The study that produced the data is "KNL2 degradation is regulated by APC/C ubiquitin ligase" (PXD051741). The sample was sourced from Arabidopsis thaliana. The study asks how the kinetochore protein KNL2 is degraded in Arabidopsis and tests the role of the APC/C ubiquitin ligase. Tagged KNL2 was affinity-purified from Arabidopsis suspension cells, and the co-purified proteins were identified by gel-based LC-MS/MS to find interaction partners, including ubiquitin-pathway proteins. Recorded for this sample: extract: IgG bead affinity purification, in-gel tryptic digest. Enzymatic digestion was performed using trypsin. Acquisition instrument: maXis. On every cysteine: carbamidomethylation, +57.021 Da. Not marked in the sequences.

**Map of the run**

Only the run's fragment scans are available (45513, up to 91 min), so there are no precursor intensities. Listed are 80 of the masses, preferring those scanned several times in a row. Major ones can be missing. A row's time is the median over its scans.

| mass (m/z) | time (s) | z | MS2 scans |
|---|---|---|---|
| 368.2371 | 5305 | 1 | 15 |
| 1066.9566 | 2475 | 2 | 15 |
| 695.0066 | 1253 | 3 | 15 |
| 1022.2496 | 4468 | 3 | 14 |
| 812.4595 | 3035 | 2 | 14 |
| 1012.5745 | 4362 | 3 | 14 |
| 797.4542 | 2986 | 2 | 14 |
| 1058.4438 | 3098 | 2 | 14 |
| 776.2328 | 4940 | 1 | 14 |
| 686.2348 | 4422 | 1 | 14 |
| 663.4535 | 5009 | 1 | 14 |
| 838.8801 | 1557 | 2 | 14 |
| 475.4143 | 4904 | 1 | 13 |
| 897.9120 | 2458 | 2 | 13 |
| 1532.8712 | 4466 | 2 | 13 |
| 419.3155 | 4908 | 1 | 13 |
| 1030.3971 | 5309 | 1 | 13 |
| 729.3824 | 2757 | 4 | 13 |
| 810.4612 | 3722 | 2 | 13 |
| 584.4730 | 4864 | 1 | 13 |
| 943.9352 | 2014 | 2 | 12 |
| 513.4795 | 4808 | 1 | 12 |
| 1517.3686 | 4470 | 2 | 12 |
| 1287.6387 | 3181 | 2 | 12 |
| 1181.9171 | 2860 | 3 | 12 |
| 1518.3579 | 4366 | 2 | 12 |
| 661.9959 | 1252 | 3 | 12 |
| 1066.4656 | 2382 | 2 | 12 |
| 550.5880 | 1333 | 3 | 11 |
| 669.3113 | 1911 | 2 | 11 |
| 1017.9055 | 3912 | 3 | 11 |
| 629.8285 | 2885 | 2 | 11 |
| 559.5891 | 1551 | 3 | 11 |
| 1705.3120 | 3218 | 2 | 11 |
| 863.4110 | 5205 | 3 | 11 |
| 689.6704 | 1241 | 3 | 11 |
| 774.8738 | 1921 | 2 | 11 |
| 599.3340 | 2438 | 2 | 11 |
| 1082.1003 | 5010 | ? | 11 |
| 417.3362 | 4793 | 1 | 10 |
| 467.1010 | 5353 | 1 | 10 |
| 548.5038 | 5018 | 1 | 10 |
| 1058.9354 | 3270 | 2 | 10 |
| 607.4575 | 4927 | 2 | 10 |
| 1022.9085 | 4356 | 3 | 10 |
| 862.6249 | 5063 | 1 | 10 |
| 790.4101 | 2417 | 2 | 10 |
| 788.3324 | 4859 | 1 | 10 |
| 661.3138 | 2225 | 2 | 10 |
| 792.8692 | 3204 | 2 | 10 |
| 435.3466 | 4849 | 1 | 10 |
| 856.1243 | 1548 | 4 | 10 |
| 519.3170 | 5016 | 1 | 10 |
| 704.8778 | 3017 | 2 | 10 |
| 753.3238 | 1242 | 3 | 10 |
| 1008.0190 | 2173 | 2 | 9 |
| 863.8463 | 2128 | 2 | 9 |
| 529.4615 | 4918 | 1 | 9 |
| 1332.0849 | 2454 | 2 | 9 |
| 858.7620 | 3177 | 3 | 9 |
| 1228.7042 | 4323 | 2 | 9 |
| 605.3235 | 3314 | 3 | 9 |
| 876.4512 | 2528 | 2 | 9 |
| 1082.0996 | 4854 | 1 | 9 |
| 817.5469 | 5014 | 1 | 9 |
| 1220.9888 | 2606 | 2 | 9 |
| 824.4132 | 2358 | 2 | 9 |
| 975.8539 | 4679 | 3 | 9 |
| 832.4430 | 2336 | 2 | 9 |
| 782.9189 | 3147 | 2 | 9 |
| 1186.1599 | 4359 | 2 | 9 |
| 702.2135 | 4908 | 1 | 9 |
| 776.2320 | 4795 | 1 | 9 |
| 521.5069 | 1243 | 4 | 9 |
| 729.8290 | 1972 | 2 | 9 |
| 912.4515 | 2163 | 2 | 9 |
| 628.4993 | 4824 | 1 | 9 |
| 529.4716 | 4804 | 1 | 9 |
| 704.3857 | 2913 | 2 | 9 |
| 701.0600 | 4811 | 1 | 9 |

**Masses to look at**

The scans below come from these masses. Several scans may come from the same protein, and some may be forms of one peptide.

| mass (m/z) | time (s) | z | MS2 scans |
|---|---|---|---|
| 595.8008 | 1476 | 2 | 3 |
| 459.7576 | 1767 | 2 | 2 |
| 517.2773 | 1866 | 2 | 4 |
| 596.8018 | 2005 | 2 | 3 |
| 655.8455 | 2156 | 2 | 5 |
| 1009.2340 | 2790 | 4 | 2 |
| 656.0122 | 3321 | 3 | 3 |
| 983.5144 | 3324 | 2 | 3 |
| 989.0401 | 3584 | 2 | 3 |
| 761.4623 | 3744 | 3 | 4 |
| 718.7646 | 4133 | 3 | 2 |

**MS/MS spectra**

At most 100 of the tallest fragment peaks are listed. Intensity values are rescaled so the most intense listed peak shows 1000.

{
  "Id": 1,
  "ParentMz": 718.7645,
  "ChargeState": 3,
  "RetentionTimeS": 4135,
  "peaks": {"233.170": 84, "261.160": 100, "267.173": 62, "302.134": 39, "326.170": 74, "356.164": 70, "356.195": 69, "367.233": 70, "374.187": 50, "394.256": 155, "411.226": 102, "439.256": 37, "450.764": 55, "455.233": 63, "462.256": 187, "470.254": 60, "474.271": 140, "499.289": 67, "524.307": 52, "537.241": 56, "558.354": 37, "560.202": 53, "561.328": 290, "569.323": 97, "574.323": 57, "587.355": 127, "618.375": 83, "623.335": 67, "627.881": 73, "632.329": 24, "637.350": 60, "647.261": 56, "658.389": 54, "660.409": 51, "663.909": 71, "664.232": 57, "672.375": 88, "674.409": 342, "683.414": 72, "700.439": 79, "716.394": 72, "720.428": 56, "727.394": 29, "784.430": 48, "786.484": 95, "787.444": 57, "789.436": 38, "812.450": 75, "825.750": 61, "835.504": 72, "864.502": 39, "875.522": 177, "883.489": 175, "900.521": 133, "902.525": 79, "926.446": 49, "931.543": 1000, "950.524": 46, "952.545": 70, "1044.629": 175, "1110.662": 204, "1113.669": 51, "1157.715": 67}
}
First choice: LFVNLLEAPLIGSLIVDSLK
Confidence: 0.99
From: Amidase domain-containing protein (C24_LOCUS26581, A0A5S9YH71)
Peak labels: 931.54 y9, 674.41 y6, 561.33 y5, 1110.66 b10, 462.26 y4, 883.49 b8-NH3, 1044.63 y10, 474.27 b4, 900.52 b8, 587.36 b5, 411.23 internal LEAP, 261.16 b2, 700.44 b6, 812.45 b7-NH3, 627.88 y12++, 683.41 b6-NH3, 1157.72 y11, 302.13 internal VDS

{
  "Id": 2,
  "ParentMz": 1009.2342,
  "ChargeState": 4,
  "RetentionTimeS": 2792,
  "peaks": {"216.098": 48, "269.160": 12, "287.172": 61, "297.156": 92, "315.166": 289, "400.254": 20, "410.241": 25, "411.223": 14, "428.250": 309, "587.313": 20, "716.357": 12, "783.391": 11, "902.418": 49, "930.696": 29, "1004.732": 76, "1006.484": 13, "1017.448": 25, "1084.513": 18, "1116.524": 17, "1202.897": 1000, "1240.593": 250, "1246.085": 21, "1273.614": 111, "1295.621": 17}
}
First choice: NTVIPEEPMFRPEFPSQEPEHDVVIVGEDESPIDR
Confidence: 0.60
From: Amidase domain-containing protein (C24_LOCUS26581, A0A5S9YH71), if the peptide is right
Peak labels: 1202.90 y31+++, 428.25 b4, 315.17 b3, 1240.59 y32+++, 1273.61 y33+++, 297.16 b3-H2O, 1004.73 p-H2O++++, 287.17 a3, 216.10 b2, 930.70 y32++++, 410.24 b4-H2O, 1017.45 y9, 587.31 y5, 400.25 a4, 1084.51 y28+++, 1116.52 y10, 411.22 b4-NH3, 1006.48 b26+++, 716.36 y6, 783.39 b7

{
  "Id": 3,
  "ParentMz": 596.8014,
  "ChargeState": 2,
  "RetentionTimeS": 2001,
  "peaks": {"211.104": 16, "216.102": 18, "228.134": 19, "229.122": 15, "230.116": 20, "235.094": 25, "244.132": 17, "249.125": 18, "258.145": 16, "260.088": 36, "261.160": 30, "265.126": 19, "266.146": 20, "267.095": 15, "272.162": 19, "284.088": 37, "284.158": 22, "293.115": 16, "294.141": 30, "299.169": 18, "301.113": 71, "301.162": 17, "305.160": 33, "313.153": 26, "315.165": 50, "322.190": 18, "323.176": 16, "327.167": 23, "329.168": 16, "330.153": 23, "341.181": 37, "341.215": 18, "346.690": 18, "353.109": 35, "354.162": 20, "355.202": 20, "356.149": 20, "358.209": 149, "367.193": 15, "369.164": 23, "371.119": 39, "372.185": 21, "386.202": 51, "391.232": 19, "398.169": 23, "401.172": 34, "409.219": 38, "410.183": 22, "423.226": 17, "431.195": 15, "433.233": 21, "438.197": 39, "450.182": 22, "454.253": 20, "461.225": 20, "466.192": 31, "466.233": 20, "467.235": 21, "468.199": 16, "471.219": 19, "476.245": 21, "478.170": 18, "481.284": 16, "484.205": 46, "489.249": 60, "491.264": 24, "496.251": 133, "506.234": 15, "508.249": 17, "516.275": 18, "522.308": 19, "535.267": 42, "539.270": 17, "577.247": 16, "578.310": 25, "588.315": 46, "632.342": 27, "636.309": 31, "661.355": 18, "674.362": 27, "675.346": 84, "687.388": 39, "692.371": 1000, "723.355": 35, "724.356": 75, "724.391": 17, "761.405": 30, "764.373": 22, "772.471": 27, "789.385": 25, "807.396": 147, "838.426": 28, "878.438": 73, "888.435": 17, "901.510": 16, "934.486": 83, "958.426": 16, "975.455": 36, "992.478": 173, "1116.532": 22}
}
First choice: SLNADPVSSFR
Confidence: 0.99
From: Amidase domain-containing protein (C24_LOCUS26581, A0A5S9YH71)
Peak labels: 692.37 y6, 992.48 y9, 358.21 a4, 807.40 y7, 496.25 y4, 675.35 y6-NH3, 878.44 y8, 301.11 internal NAD, 386.20 b4, 315.17 b3, 484.21 b5-NH3, 409.22 y3, 975.46 y9-NH3, 305.16 y2-NH3, 674.36 y6-H2O, 789.39 y7-H2O, 398.17 internal NADP, 284.16 internal PVS, 228.13 internal LN, 346.69 y6++, 322.19 y2, 299.17 internal LNA

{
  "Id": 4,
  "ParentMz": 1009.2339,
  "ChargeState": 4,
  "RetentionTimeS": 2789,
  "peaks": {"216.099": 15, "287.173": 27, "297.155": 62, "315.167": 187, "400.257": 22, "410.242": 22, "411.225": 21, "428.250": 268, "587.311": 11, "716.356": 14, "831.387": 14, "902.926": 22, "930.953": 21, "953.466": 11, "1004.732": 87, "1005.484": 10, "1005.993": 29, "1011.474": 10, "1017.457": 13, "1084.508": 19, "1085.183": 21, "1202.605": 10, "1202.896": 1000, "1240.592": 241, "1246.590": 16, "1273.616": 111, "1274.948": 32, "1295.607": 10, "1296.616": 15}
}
First choice: NTVIPEEPMFRPEFPSQEPEHDVVIVGEDESPIDR
Confidence: 0.90
From: Amidase domain-containing protein (C24_LOCUS26581, A0A5S9YH71)
Peak labels: 1202.90 y31+++, 428.25 b4, 1240.59 y32+++, 315.17 b3, 1273.62 y33+++, 1004.73 p-H2O++++, 297.16 b3-H2O, 287.17 a3, 410.24 b4-H2O, 400.26 a4, 411.23 b4-NH3, 1084.51 y28+++, 1246.59 b21++, 216.10 b2, 716.36 y6, 831.39 y7, 1017.46 y9, 953.47 y17++, 587.31 y5, 1011.47 b9

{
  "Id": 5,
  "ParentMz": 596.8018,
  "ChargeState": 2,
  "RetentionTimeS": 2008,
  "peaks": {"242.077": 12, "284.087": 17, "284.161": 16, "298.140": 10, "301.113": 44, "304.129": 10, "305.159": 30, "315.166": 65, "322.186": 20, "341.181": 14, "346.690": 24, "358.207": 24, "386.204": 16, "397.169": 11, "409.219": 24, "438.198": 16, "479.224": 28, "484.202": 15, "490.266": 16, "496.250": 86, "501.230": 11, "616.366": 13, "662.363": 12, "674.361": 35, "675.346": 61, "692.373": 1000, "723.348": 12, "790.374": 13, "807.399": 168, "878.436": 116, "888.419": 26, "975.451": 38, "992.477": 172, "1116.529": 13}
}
Same precursor as scan 3 and at about the same time. Recurring here: scan 3's y2, y3, y4, y6, y6++, y7, y8 and y9.
First choice: SLNADPVSSFR
Confidence: 0.99
From: Amidase domain-containing protein (C24_LOCUS26581, A0A5S9YH71)
Peak labels: 692.37 y6, 992.48 y9, 807.40 y7, 878.44 y8, 496.25 y4, 315.17 b3, 675.35 y6-NH3, 301.11 internal NAD, 975.45 y9-NH3, 674.36 y6-H2O, 305.16 y2-NH3, 479.22 y4-NH3, 358.21 a4, 409.22 y3, 346.69 y6++, 322.19 y2, 284.16 internal PVS, 386.20 b4, 484.20 b5-NH3, 790.37 y7-NH3, 501.23 b5, 298.14 b3-NH3

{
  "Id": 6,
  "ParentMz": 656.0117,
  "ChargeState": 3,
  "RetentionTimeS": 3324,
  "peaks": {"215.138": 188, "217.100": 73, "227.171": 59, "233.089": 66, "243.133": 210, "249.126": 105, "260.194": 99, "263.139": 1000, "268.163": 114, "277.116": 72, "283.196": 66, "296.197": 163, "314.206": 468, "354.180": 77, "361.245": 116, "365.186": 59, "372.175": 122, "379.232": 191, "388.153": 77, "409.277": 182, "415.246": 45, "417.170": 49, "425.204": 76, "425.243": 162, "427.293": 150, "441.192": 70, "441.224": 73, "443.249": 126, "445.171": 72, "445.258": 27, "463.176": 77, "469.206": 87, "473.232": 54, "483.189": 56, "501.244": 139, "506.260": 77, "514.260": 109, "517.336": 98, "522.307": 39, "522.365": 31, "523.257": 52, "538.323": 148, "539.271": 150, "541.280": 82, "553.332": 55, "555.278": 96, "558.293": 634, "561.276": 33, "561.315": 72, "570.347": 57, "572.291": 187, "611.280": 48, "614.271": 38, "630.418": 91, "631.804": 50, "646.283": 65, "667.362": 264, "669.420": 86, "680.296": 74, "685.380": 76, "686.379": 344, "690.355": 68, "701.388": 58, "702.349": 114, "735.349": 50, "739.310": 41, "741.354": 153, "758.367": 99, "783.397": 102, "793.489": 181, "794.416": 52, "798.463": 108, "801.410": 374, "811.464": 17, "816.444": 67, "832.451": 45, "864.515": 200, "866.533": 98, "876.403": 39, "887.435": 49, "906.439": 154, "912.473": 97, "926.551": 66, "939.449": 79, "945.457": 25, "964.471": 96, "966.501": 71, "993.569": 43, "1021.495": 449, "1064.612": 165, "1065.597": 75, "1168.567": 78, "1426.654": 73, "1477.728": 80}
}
First choice: IISIIEEFGYDKPPTPF
Confidence: 0.99
From: Amidase domain-containing protein (C24_LOCUS26581, A0A5S9YH71)
Peak labels: 263.14 y2, 558.29 y5, 314.21 b3, 1021.50 y9, 801.41 y7, 686.38 y6, 409.28 b4-H2O, 296.20 b3-H2O, 427.29 b4, 443.25 internal SIIE, 372.18 internal IEE, 798.46 b7, 783.40 y7-H2O, 964.47 y8, 669.42 b6, 1168.57 y10, 1426.65 y12, 227.17 b2, 483.19 internal FGYD, 522.37 b5-H2O

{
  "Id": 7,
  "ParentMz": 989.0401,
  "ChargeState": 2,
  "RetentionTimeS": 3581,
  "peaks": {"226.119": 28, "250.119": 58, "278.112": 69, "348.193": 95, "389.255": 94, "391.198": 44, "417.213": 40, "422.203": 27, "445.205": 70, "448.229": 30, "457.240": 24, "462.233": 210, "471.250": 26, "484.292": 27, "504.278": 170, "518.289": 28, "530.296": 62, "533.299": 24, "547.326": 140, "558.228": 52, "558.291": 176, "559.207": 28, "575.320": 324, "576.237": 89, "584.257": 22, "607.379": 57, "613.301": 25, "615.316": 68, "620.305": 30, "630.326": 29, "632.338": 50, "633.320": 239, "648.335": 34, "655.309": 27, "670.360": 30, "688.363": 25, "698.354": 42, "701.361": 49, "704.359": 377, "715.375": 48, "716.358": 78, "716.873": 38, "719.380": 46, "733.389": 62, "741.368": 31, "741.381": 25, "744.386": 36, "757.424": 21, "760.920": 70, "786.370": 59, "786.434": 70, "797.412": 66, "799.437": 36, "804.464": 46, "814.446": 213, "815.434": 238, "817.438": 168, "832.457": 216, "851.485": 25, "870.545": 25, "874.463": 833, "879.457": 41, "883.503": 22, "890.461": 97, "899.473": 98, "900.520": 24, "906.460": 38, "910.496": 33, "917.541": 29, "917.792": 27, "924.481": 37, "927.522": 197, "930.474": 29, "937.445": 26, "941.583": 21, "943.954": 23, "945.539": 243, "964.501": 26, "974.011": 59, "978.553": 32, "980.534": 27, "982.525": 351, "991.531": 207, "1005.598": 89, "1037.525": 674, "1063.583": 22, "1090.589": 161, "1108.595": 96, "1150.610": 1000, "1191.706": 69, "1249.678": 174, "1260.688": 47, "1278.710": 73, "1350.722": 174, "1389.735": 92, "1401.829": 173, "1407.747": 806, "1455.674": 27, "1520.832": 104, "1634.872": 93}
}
First choice: FEQGNPISVLDGIFVTIK
Confidence: 0.60
From: Amidase domain-containing protein (C24_LOCUS26581, A0A5S9YH71), if the peptide is right
Peak labels: 1401.83 y13, 1005.60 y9, 576.24 b5, 1191.71 y11, 786.37 b7, 607.38 y5, 558.23 b5-H2O, 559.21 b5-NH3, 980.53 p-NH3++

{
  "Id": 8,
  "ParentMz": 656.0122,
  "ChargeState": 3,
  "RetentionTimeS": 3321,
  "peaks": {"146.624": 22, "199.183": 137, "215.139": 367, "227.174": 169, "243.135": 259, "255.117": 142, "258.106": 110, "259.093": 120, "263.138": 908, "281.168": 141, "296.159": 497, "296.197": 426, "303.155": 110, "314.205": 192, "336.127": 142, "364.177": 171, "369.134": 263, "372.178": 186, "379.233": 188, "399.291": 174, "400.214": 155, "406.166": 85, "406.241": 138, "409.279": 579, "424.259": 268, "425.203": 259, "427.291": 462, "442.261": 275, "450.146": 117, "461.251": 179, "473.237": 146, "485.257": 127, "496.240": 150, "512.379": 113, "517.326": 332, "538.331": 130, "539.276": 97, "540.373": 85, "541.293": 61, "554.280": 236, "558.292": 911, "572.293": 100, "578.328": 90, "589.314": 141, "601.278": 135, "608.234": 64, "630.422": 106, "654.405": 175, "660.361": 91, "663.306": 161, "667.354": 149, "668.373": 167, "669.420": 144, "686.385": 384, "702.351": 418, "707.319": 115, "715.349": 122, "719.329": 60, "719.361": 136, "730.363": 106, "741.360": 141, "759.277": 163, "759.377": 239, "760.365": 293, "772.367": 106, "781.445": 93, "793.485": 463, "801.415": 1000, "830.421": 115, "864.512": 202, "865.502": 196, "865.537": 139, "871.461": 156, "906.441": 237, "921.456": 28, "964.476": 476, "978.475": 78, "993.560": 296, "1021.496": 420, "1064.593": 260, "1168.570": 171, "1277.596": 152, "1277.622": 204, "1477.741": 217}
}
Same precursor as scan 6 and at about the same time. Shared peaks include that scan's b6, y2, y5, y6, y7, y8, y9 and y10.
First choice: IISIIEEFGYDKPPTPF
Confidence: 0.99
From: Amidase domain-containing protein (C24_LOCUS26581, A0A5S9YH71)
Peak labels: 801.42 y7, 558.29 y5, 263.14 y2, 409.28 b4-H2O, 296.16 internal PPT, 964.48 y8, 427.29 b4, 296.20 b3-H2O, 1021.50 y9, 686.39 y6, 314.21 b3, 372.18 internal IEE, 1168.57 y10, 227.17 b2, 668.37 y6-H2O, 669.42 b6, 199.18 a2, 485.26 internal IIEE, 512.38 a5, 540.37 b5

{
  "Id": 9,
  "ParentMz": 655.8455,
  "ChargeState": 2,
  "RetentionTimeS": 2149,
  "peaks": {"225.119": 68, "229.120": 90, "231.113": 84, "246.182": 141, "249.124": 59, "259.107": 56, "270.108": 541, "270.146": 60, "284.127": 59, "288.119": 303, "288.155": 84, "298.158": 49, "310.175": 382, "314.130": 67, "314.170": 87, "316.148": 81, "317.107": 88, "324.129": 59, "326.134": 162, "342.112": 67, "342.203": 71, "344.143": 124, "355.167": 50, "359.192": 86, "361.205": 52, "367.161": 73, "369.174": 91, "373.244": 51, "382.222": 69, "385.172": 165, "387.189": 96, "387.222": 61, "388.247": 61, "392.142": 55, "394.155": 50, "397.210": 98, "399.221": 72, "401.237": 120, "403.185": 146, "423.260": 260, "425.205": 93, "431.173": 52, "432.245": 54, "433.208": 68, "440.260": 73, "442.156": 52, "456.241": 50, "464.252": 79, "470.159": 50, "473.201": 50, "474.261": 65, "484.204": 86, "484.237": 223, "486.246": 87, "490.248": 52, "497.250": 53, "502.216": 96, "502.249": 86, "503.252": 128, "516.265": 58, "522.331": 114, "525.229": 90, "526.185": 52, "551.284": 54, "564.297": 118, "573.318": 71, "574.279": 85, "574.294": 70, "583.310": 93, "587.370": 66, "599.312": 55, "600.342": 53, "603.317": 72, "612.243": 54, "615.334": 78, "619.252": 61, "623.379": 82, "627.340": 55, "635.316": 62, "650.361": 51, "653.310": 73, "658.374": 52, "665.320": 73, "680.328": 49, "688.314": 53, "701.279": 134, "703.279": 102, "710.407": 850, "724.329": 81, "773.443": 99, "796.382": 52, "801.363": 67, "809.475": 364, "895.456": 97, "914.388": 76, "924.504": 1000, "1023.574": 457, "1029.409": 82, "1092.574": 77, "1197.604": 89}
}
First choice: ASEVDVSTVIYK
Confidence: 0.99
From: Amidase domain-containing protein (C24_LOCUS26581, A0A5S9YH71)
Peak labels: 924.50 y8, 710.41 y6, 270.11 b3-H2O, 1023.57 y9, 310.18 y2, 809.48 y7, 288.12 b3, 423.26 y3, 326.13 internal EVD-H2O, 403.19 internal DVST, 344.14 internal EVD, 401.24 internal STVI, 522.33 y4, 387.19 b4, 502.22 b5, 369.17 b4-H2O, 229.12 internal EV, 314.17 internal VDV, 359.19 a4, 484.20 b5-H2O, 288.16 internal VST, 623.38 y5, 316.15 internal SEV, 387.22 internal VSTV, 270.15 internal VST-H2O, 688.31 b7

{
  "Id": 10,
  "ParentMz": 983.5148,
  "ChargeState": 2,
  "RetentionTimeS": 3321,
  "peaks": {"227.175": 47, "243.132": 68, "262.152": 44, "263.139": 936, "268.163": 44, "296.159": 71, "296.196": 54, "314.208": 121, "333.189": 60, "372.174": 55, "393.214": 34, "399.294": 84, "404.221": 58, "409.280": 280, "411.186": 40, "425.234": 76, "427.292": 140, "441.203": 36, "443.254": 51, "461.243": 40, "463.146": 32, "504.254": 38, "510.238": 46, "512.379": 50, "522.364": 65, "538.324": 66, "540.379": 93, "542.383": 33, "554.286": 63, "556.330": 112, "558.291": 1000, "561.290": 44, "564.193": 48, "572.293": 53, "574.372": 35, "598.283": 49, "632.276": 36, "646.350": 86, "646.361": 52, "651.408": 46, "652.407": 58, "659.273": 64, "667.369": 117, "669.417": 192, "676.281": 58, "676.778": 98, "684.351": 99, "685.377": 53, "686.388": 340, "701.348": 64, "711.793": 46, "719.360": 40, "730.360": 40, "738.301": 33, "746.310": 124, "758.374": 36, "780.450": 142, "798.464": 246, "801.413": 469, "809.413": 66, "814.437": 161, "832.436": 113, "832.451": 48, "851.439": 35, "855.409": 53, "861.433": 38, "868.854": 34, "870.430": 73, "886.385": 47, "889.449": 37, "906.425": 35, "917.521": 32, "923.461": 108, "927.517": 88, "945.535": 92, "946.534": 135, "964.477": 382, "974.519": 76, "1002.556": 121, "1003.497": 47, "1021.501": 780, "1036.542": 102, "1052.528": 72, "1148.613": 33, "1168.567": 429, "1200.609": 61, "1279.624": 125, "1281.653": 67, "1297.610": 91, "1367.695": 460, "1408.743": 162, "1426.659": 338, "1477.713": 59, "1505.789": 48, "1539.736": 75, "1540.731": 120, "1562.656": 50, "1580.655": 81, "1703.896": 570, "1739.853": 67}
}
The same neutral mass as scan 8, in a different charge state and at about the same time. Shared peaks include scan 8's b6, y2, y5, y6, y7, y8, y9 and y10.
First choice: IISIIEEFGYDKPPTPF
Confidence: 0.99
From: Amidase domain-containing protein (C24_LOCUS26581, A0A5S9YH71)
Peak labels: 558.29 y5, 263.14 y2, 1021.50 y9, 1703.90 b15, 801.41 y7, 1168.57 y10, 964.48 y8, 686.39 y6, 1426.66 y12, 409.28 b4-H2O, 798.46 b7, 669.42 b6, 1408.74 b12, 780.45 b7-H2O, 427.29 b4, 1002.56 b9, 314.21 b3, 1540.73 y13 M+1, 540.38 b5, 945.54 b8, 1297.61 y11, 927.52 b8-H2O, 399.29 a4, 1539.74 y13, 870.43 y15++, 296.16 internal PPT, 243.13 internal IE, 1739.85 y15, 522.36 b5-H2O, 372.17 internal IEE, 296.20 b3-H2O, 443.25 internal SIIE, 512.38 a5, 1505.79 b13, 1003.50 y9-H2O, 227.18 b2, 651.41 b6-H2O, 461.24 y4, 861.43 y15-H2O++, 393.21 internal PPTP

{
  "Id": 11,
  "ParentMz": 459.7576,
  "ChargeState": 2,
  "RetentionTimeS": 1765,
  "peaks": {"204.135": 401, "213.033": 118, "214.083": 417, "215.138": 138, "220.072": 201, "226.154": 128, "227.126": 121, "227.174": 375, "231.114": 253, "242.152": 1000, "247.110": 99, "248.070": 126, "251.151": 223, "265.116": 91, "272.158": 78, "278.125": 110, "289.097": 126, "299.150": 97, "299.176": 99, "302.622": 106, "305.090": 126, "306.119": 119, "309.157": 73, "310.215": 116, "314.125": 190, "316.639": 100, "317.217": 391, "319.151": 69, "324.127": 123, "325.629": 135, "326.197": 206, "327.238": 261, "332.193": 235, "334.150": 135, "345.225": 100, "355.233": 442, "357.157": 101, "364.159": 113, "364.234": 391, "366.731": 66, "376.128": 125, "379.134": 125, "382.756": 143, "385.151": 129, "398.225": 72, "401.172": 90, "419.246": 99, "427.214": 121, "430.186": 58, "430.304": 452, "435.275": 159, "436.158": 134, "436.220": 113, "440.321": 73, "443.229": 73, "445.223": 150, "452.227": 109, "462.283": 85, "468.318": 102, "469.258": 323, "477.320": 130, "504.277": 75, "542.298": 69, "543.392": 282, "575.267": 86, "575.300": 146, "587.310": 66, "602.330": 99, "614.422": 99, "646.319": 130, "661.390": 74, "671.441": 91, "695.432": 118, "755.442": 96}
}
First choice: SCGAILLGK
Confidence: 0.99
From: Amidase domain-containing protein (C24_LOCUS26581, A0A5S9YH71)
Peak labels: 430.30 y4, 204.14 y2, 317.22 y3, 543.39 y5, 220.07 a2, 248.07 b2, 305.09 b3, 376.13 b4, 614.42 y6, 671.44 y7

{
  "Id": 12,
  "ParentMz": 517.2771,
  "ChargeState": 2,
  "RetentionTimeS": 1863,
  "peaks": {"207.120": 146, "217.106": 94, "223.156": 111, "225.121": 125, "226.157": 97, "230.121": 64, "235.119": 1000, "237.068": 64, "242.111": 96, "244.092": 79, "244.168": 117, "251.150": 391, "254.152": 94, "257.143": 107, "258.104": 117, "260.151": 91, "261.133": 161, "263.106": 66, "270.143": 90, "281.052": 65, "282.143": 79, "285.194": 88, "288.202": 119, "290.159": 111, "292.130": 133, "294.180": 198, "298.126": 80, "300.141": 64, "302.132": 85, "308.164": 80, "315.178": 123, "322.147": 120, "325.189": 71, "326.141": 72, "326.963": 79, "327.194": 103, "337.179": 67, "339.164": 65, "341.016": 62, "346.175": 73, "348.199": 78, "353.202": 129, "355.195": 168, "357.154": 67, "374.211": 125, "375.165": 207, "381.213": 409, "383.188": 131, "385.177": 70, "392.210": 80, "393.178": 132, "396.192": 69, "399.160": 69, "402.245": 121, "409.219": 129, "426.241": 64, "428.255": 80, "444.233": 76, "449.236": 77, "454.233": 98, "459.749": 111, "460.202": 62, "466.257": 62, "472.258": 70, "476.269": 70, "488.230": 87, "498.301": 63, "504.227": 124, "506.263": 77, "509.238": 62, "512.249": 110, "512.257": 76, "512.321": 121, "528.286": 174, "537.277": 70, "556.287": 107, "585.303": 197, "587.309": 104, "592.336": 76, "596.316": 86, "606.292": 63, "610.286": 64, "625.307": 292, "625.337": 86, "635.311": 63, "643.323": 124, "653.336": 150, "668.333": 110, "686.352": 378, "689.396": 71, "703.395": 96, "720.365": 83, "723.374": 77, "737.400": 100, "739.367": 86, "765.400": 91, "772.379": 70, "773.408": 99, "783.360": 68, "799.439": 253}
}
First choice: PHLTGFSFK
Confidence: 0.99
From: Amidase domain-containing protein (C24_LOCUS26581, A0A5S9YH71)
Peak labels: 235.12 b2, 381.21 y3, 686.35 y6, 799.44 y7, 294.18 y2, 585.30 y5, 528.29 y4, 653.34 b6, 207.12 a2, 292.13 internal GFS, 393.18 internal TGFS, 409.22 internal HLTG, 459.75 y8-H2O++, 668.33 y6-H2O, 217.11 b2-H2O, 348.20 b3, 506.26 b5

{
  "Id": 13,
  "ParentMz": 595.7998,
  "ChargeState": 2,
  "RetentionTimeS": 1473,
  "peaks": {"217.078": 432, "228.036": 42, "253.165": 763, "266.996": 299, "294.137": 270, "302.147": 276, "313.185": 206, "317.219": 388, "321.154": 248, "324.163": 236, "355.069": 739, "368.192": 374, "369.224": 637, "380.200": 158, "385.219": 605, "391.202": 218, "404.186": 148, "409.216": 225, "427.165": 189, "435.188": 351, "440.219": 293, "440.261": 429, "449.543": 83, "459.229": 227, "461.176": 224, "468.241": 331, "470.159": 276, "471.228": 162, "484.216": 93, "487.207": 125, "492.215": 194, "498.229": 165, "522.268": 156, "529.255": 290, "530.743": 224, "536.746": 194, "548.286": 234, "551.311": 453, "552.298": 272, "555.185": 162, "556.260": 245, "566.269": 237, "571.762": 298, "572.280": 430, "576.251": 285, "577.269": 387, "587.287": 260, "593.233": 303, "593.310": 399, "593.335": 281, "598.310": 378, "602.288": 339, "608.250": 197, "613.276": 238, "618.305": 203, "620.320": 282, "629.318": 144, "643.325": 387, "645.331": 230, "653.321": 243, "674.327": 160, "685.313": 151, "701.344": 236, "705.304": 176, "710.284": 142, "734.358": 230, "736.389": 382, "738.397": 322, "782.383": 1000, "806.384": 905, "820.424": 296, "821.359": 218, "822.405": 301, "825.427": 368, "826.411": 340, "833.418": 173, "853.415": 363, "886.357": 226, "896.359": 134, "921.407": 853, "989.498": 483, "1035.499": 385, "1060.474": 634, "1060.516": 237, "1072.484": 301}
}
First choice: IRDYAYAYR
Confidence: 0.99
From: Amidase domain-containing protein (C24_LOCUS26581, A0A5S9YH71)
Peak labels: 782.38 b6, 806.38 y6, 921.41 y7, 253.17 b2-NH3, 1060.47 y8-NH3, 385.22 b3, 572.28 y4, 643.33 y5, 368.19 b3-NH3, 825.43 a7, 853.42 b7, 602.29 b5-NH3, 587.29 p-NH3++, 321.15 y2-NH3, 548.29 b4, 409.22 y3, 530.74 y8-NH3++

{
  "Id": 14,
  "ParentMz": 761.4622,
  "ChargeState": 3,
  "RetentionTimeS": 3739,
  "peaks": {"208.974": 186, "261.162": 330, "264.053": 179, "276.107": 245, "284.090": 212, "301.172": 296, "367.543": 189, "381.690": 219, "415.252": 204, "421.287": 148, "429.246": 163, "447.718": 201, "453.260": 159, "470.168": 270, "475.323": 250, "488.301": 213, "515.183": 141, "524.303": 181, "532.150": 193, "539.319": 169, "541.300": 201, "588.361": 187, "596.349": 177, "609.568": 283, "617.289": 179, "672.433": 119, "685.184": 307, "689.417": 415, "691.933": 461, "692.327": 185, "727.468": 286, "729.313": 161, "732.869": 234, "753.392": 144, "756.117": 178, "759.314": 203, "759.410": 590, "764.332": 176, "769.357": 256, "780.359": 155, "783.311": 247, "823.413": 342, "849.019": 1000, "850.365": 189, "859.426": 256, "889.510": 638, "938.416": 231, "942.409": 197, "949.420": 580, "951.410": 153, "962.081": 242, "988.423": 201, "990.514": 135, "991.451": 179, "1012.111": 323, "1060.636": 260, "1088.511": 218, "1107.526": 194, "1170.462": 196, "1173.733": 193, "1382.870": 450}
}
Against scan 1, the neutral mass is about 128.09 Da heavier. The peaks in common include that scan's b2. Shifted by that mass, divided by the ion's charge: scan 1's y5 to 689.42 (y6 here), y12++ to 691.93 (y13++ here).
First choice: LFVNLLEAPLIGSLIVDSLKK
Confidence: 0.90
From: Amidase domain-containing protein (C24_LOCUS26581, A0A5S9YH71)
Peak labels: 691.93 y13++, 1382.87 y13, 689.42 y6, 261.16 b2, 727.47 y14++, 475.32 y4, 962.08 y18++

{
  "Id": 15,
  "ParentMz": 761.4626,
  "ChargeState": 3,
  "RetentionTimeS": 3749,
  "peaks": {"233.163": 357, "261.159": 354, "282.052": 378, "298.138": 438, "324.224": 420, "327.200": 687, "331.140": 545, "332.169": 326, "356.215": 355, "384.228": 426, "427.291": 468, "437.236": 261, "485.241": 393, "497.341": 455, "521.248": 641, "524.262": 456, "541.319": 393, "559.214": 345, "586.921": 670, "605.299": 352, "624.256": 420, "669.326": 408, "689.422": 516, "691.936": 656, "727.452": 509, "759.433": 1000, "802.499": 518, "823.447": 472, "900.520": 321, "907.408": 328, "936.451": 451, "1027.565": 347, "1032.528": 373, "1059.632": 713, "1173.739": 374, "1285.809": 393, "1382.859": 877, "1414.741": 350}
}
Same precursor as scan 14 and at about the same time. Recurring here: scan 14's b2, y6, y13, y13++ and y14++.
First choice: LFVNLLEAPLIGSLIVDSLKK
Confidence: 0.90
From: Amidase domain-containing protein (C24_LOCUS26581, A0A5S9YH71)
Peak labels: 1382.86 y13, 1059.63 y10, 327.20 internal VNL, 691.94 y13++, 802.50 y7, 689.42 y6, 727.45 y14++, 298.14 internal EAP, 1285.81 y12, 233.16 a2, 356.22 internal LLE, 261.16 b2, 900.52 b8

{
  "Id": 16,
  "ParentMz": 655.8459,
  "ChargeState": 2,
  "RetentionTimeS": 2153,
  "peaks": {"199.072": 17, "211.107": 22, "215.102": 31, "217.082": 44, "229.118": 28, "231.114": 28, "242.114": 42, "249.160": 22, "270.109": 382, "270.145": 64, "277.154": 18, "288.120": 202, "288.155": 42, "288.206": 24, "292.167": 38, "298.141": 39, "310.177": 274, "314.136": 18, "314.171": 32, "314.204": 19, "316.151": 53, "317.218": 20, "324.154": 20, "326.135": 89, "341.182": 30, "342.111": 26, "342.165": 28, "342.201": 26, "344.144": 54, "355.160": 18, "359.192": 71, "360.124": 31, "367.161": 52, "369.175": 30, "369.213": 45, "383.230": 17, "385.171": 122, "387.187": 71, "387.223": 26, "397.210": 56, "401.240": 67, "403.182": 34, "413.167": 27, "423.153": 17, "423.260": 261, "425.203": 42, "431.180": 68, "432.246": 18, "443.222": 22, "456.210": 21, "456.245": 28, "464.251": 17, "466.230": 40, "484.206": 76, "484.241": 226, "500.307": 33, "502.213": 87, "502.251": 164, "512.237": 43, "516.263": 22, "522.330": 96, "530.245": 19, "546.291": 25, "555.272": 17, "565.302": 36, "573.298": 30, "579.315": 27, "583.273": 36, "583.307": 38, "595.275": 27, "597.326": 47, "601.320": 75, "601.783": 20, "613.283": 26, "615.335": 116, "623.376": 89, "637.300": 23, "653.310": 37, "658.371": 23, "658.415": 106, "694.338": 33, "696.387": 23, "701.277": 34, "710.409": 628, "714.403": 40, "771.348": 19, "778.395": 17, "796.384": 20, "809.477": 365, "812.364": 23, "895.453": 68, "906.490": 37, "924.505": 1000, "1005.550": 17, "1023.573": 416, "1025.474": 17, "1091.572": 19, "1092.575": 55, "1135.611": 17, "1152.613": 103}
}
Same precursor as scan 9 and at about the same time. The peaks in common include scan 9's y2, y3, y4, y5, y6, y7, y8 and y9.
First choice: ASEVDVSTVIYK
Confidence: 0.99
From: Amidase domain-containing protein (C24_LOCUS26581, A0A5S9YH71)
Peak labels: 924.51 y8, 710.41 y6, 1023.57 y9, 270.11 b3-H2O, 809.48 y7, 310.18 y2, 423.26 y3, 288.12 b3, 1152.61 y10, 522.33 y4, 326.14 internal EVD-H2O, 623.38 y5, 502.21 b5, 484.21 b5-H2O, 387.19 b4, 359.19 a4, 431.18 internal SEVD, 401.24 internal STVI, 270.15 internal VST-H2O, 344.14 internal EVD, 316.15 internal SEV, 217.08 internal SE, 288.16 internal VST, 298.14 internal SEV-H2O, 292.17 y2-H2O, 906.49 y8-H2O, 583.27 b6-H2O, 403.18 internal DVST, 314.17 internal VDV, 215.10 internal VD, 369.18 b4-H2O, 229.12 internal EV, 387.22 internal VSTV, 211.11 internal EV-H2O, 249.16 internal IY-CO, 771.35 b8-H2O, 277.15 internal IY, 199.07 internal SE-H2O

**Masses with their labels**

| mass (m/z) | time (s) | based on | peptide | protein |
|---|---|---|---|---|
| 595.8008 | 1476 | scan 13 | IRDYAYAYR | Amidase domain-containing protein (A0A5S9YH71) |
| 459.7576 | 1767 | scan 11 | SCGAILLGK | Amidase domain-containing protein (A0A5S9YH71) |
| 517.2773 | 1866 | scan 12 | PHLTGFSFK | Amidase domain-containing protein (A0A5S9YH71) |
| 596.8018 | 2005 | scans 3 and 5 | SLNADPVSSFR | Amidase domain-containing protein (A0A5S9YH71) |
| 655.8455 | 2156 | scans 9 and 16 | ASEVDVSTVIYK | Amidase domain-containing protein (A0A5S9YH71) |
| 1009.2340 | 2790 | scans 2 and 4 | NTVIPEEPMFRPEFPSQEPEHDVVIVGEDESPIDR | Amidase domain-containing protein (A0A5S9YH71) |
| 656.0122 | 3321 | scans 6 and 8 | IISIIEEFGYDKPPTPF | Amidase domain-containing protein (A0A5S9YH71) |
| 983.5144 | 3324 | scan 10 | IISIIEEFGYDKPPTPF | Amidase domain-containing protein (A0A5S9YH71) |
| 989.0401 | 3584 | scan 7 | FEQGNPISVLDGIFVTIK (uncertain) | Amidase domain-containing protein (A0A5S9YH71), if the peptide is right |
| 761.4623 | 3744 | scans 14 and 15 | LFVNLLEAPLIGSLIVDSLKK | Amidase domain-containing protein (A0A5S9YH71) |
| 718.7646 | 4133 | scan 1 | LFVNLLEAPLIGSLIVDSLK | Amidase domain-containing protein (A0A5S9YH71) |

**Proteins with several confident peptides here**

- Scans 1, 3, 4, 5, 6, 8, 9, 10, 11, 12, 13, 14, 15 and 16: 9 peptides of Amidase domain-containing protein (C24_LOCUS26581, A0A5S9YH71). These scans cover residues 53-64, 71-100, 110-144, 160-170, 174-182, 195-211 and 283-291 of its 650 residues. Scans 2 and 7 may belong here too.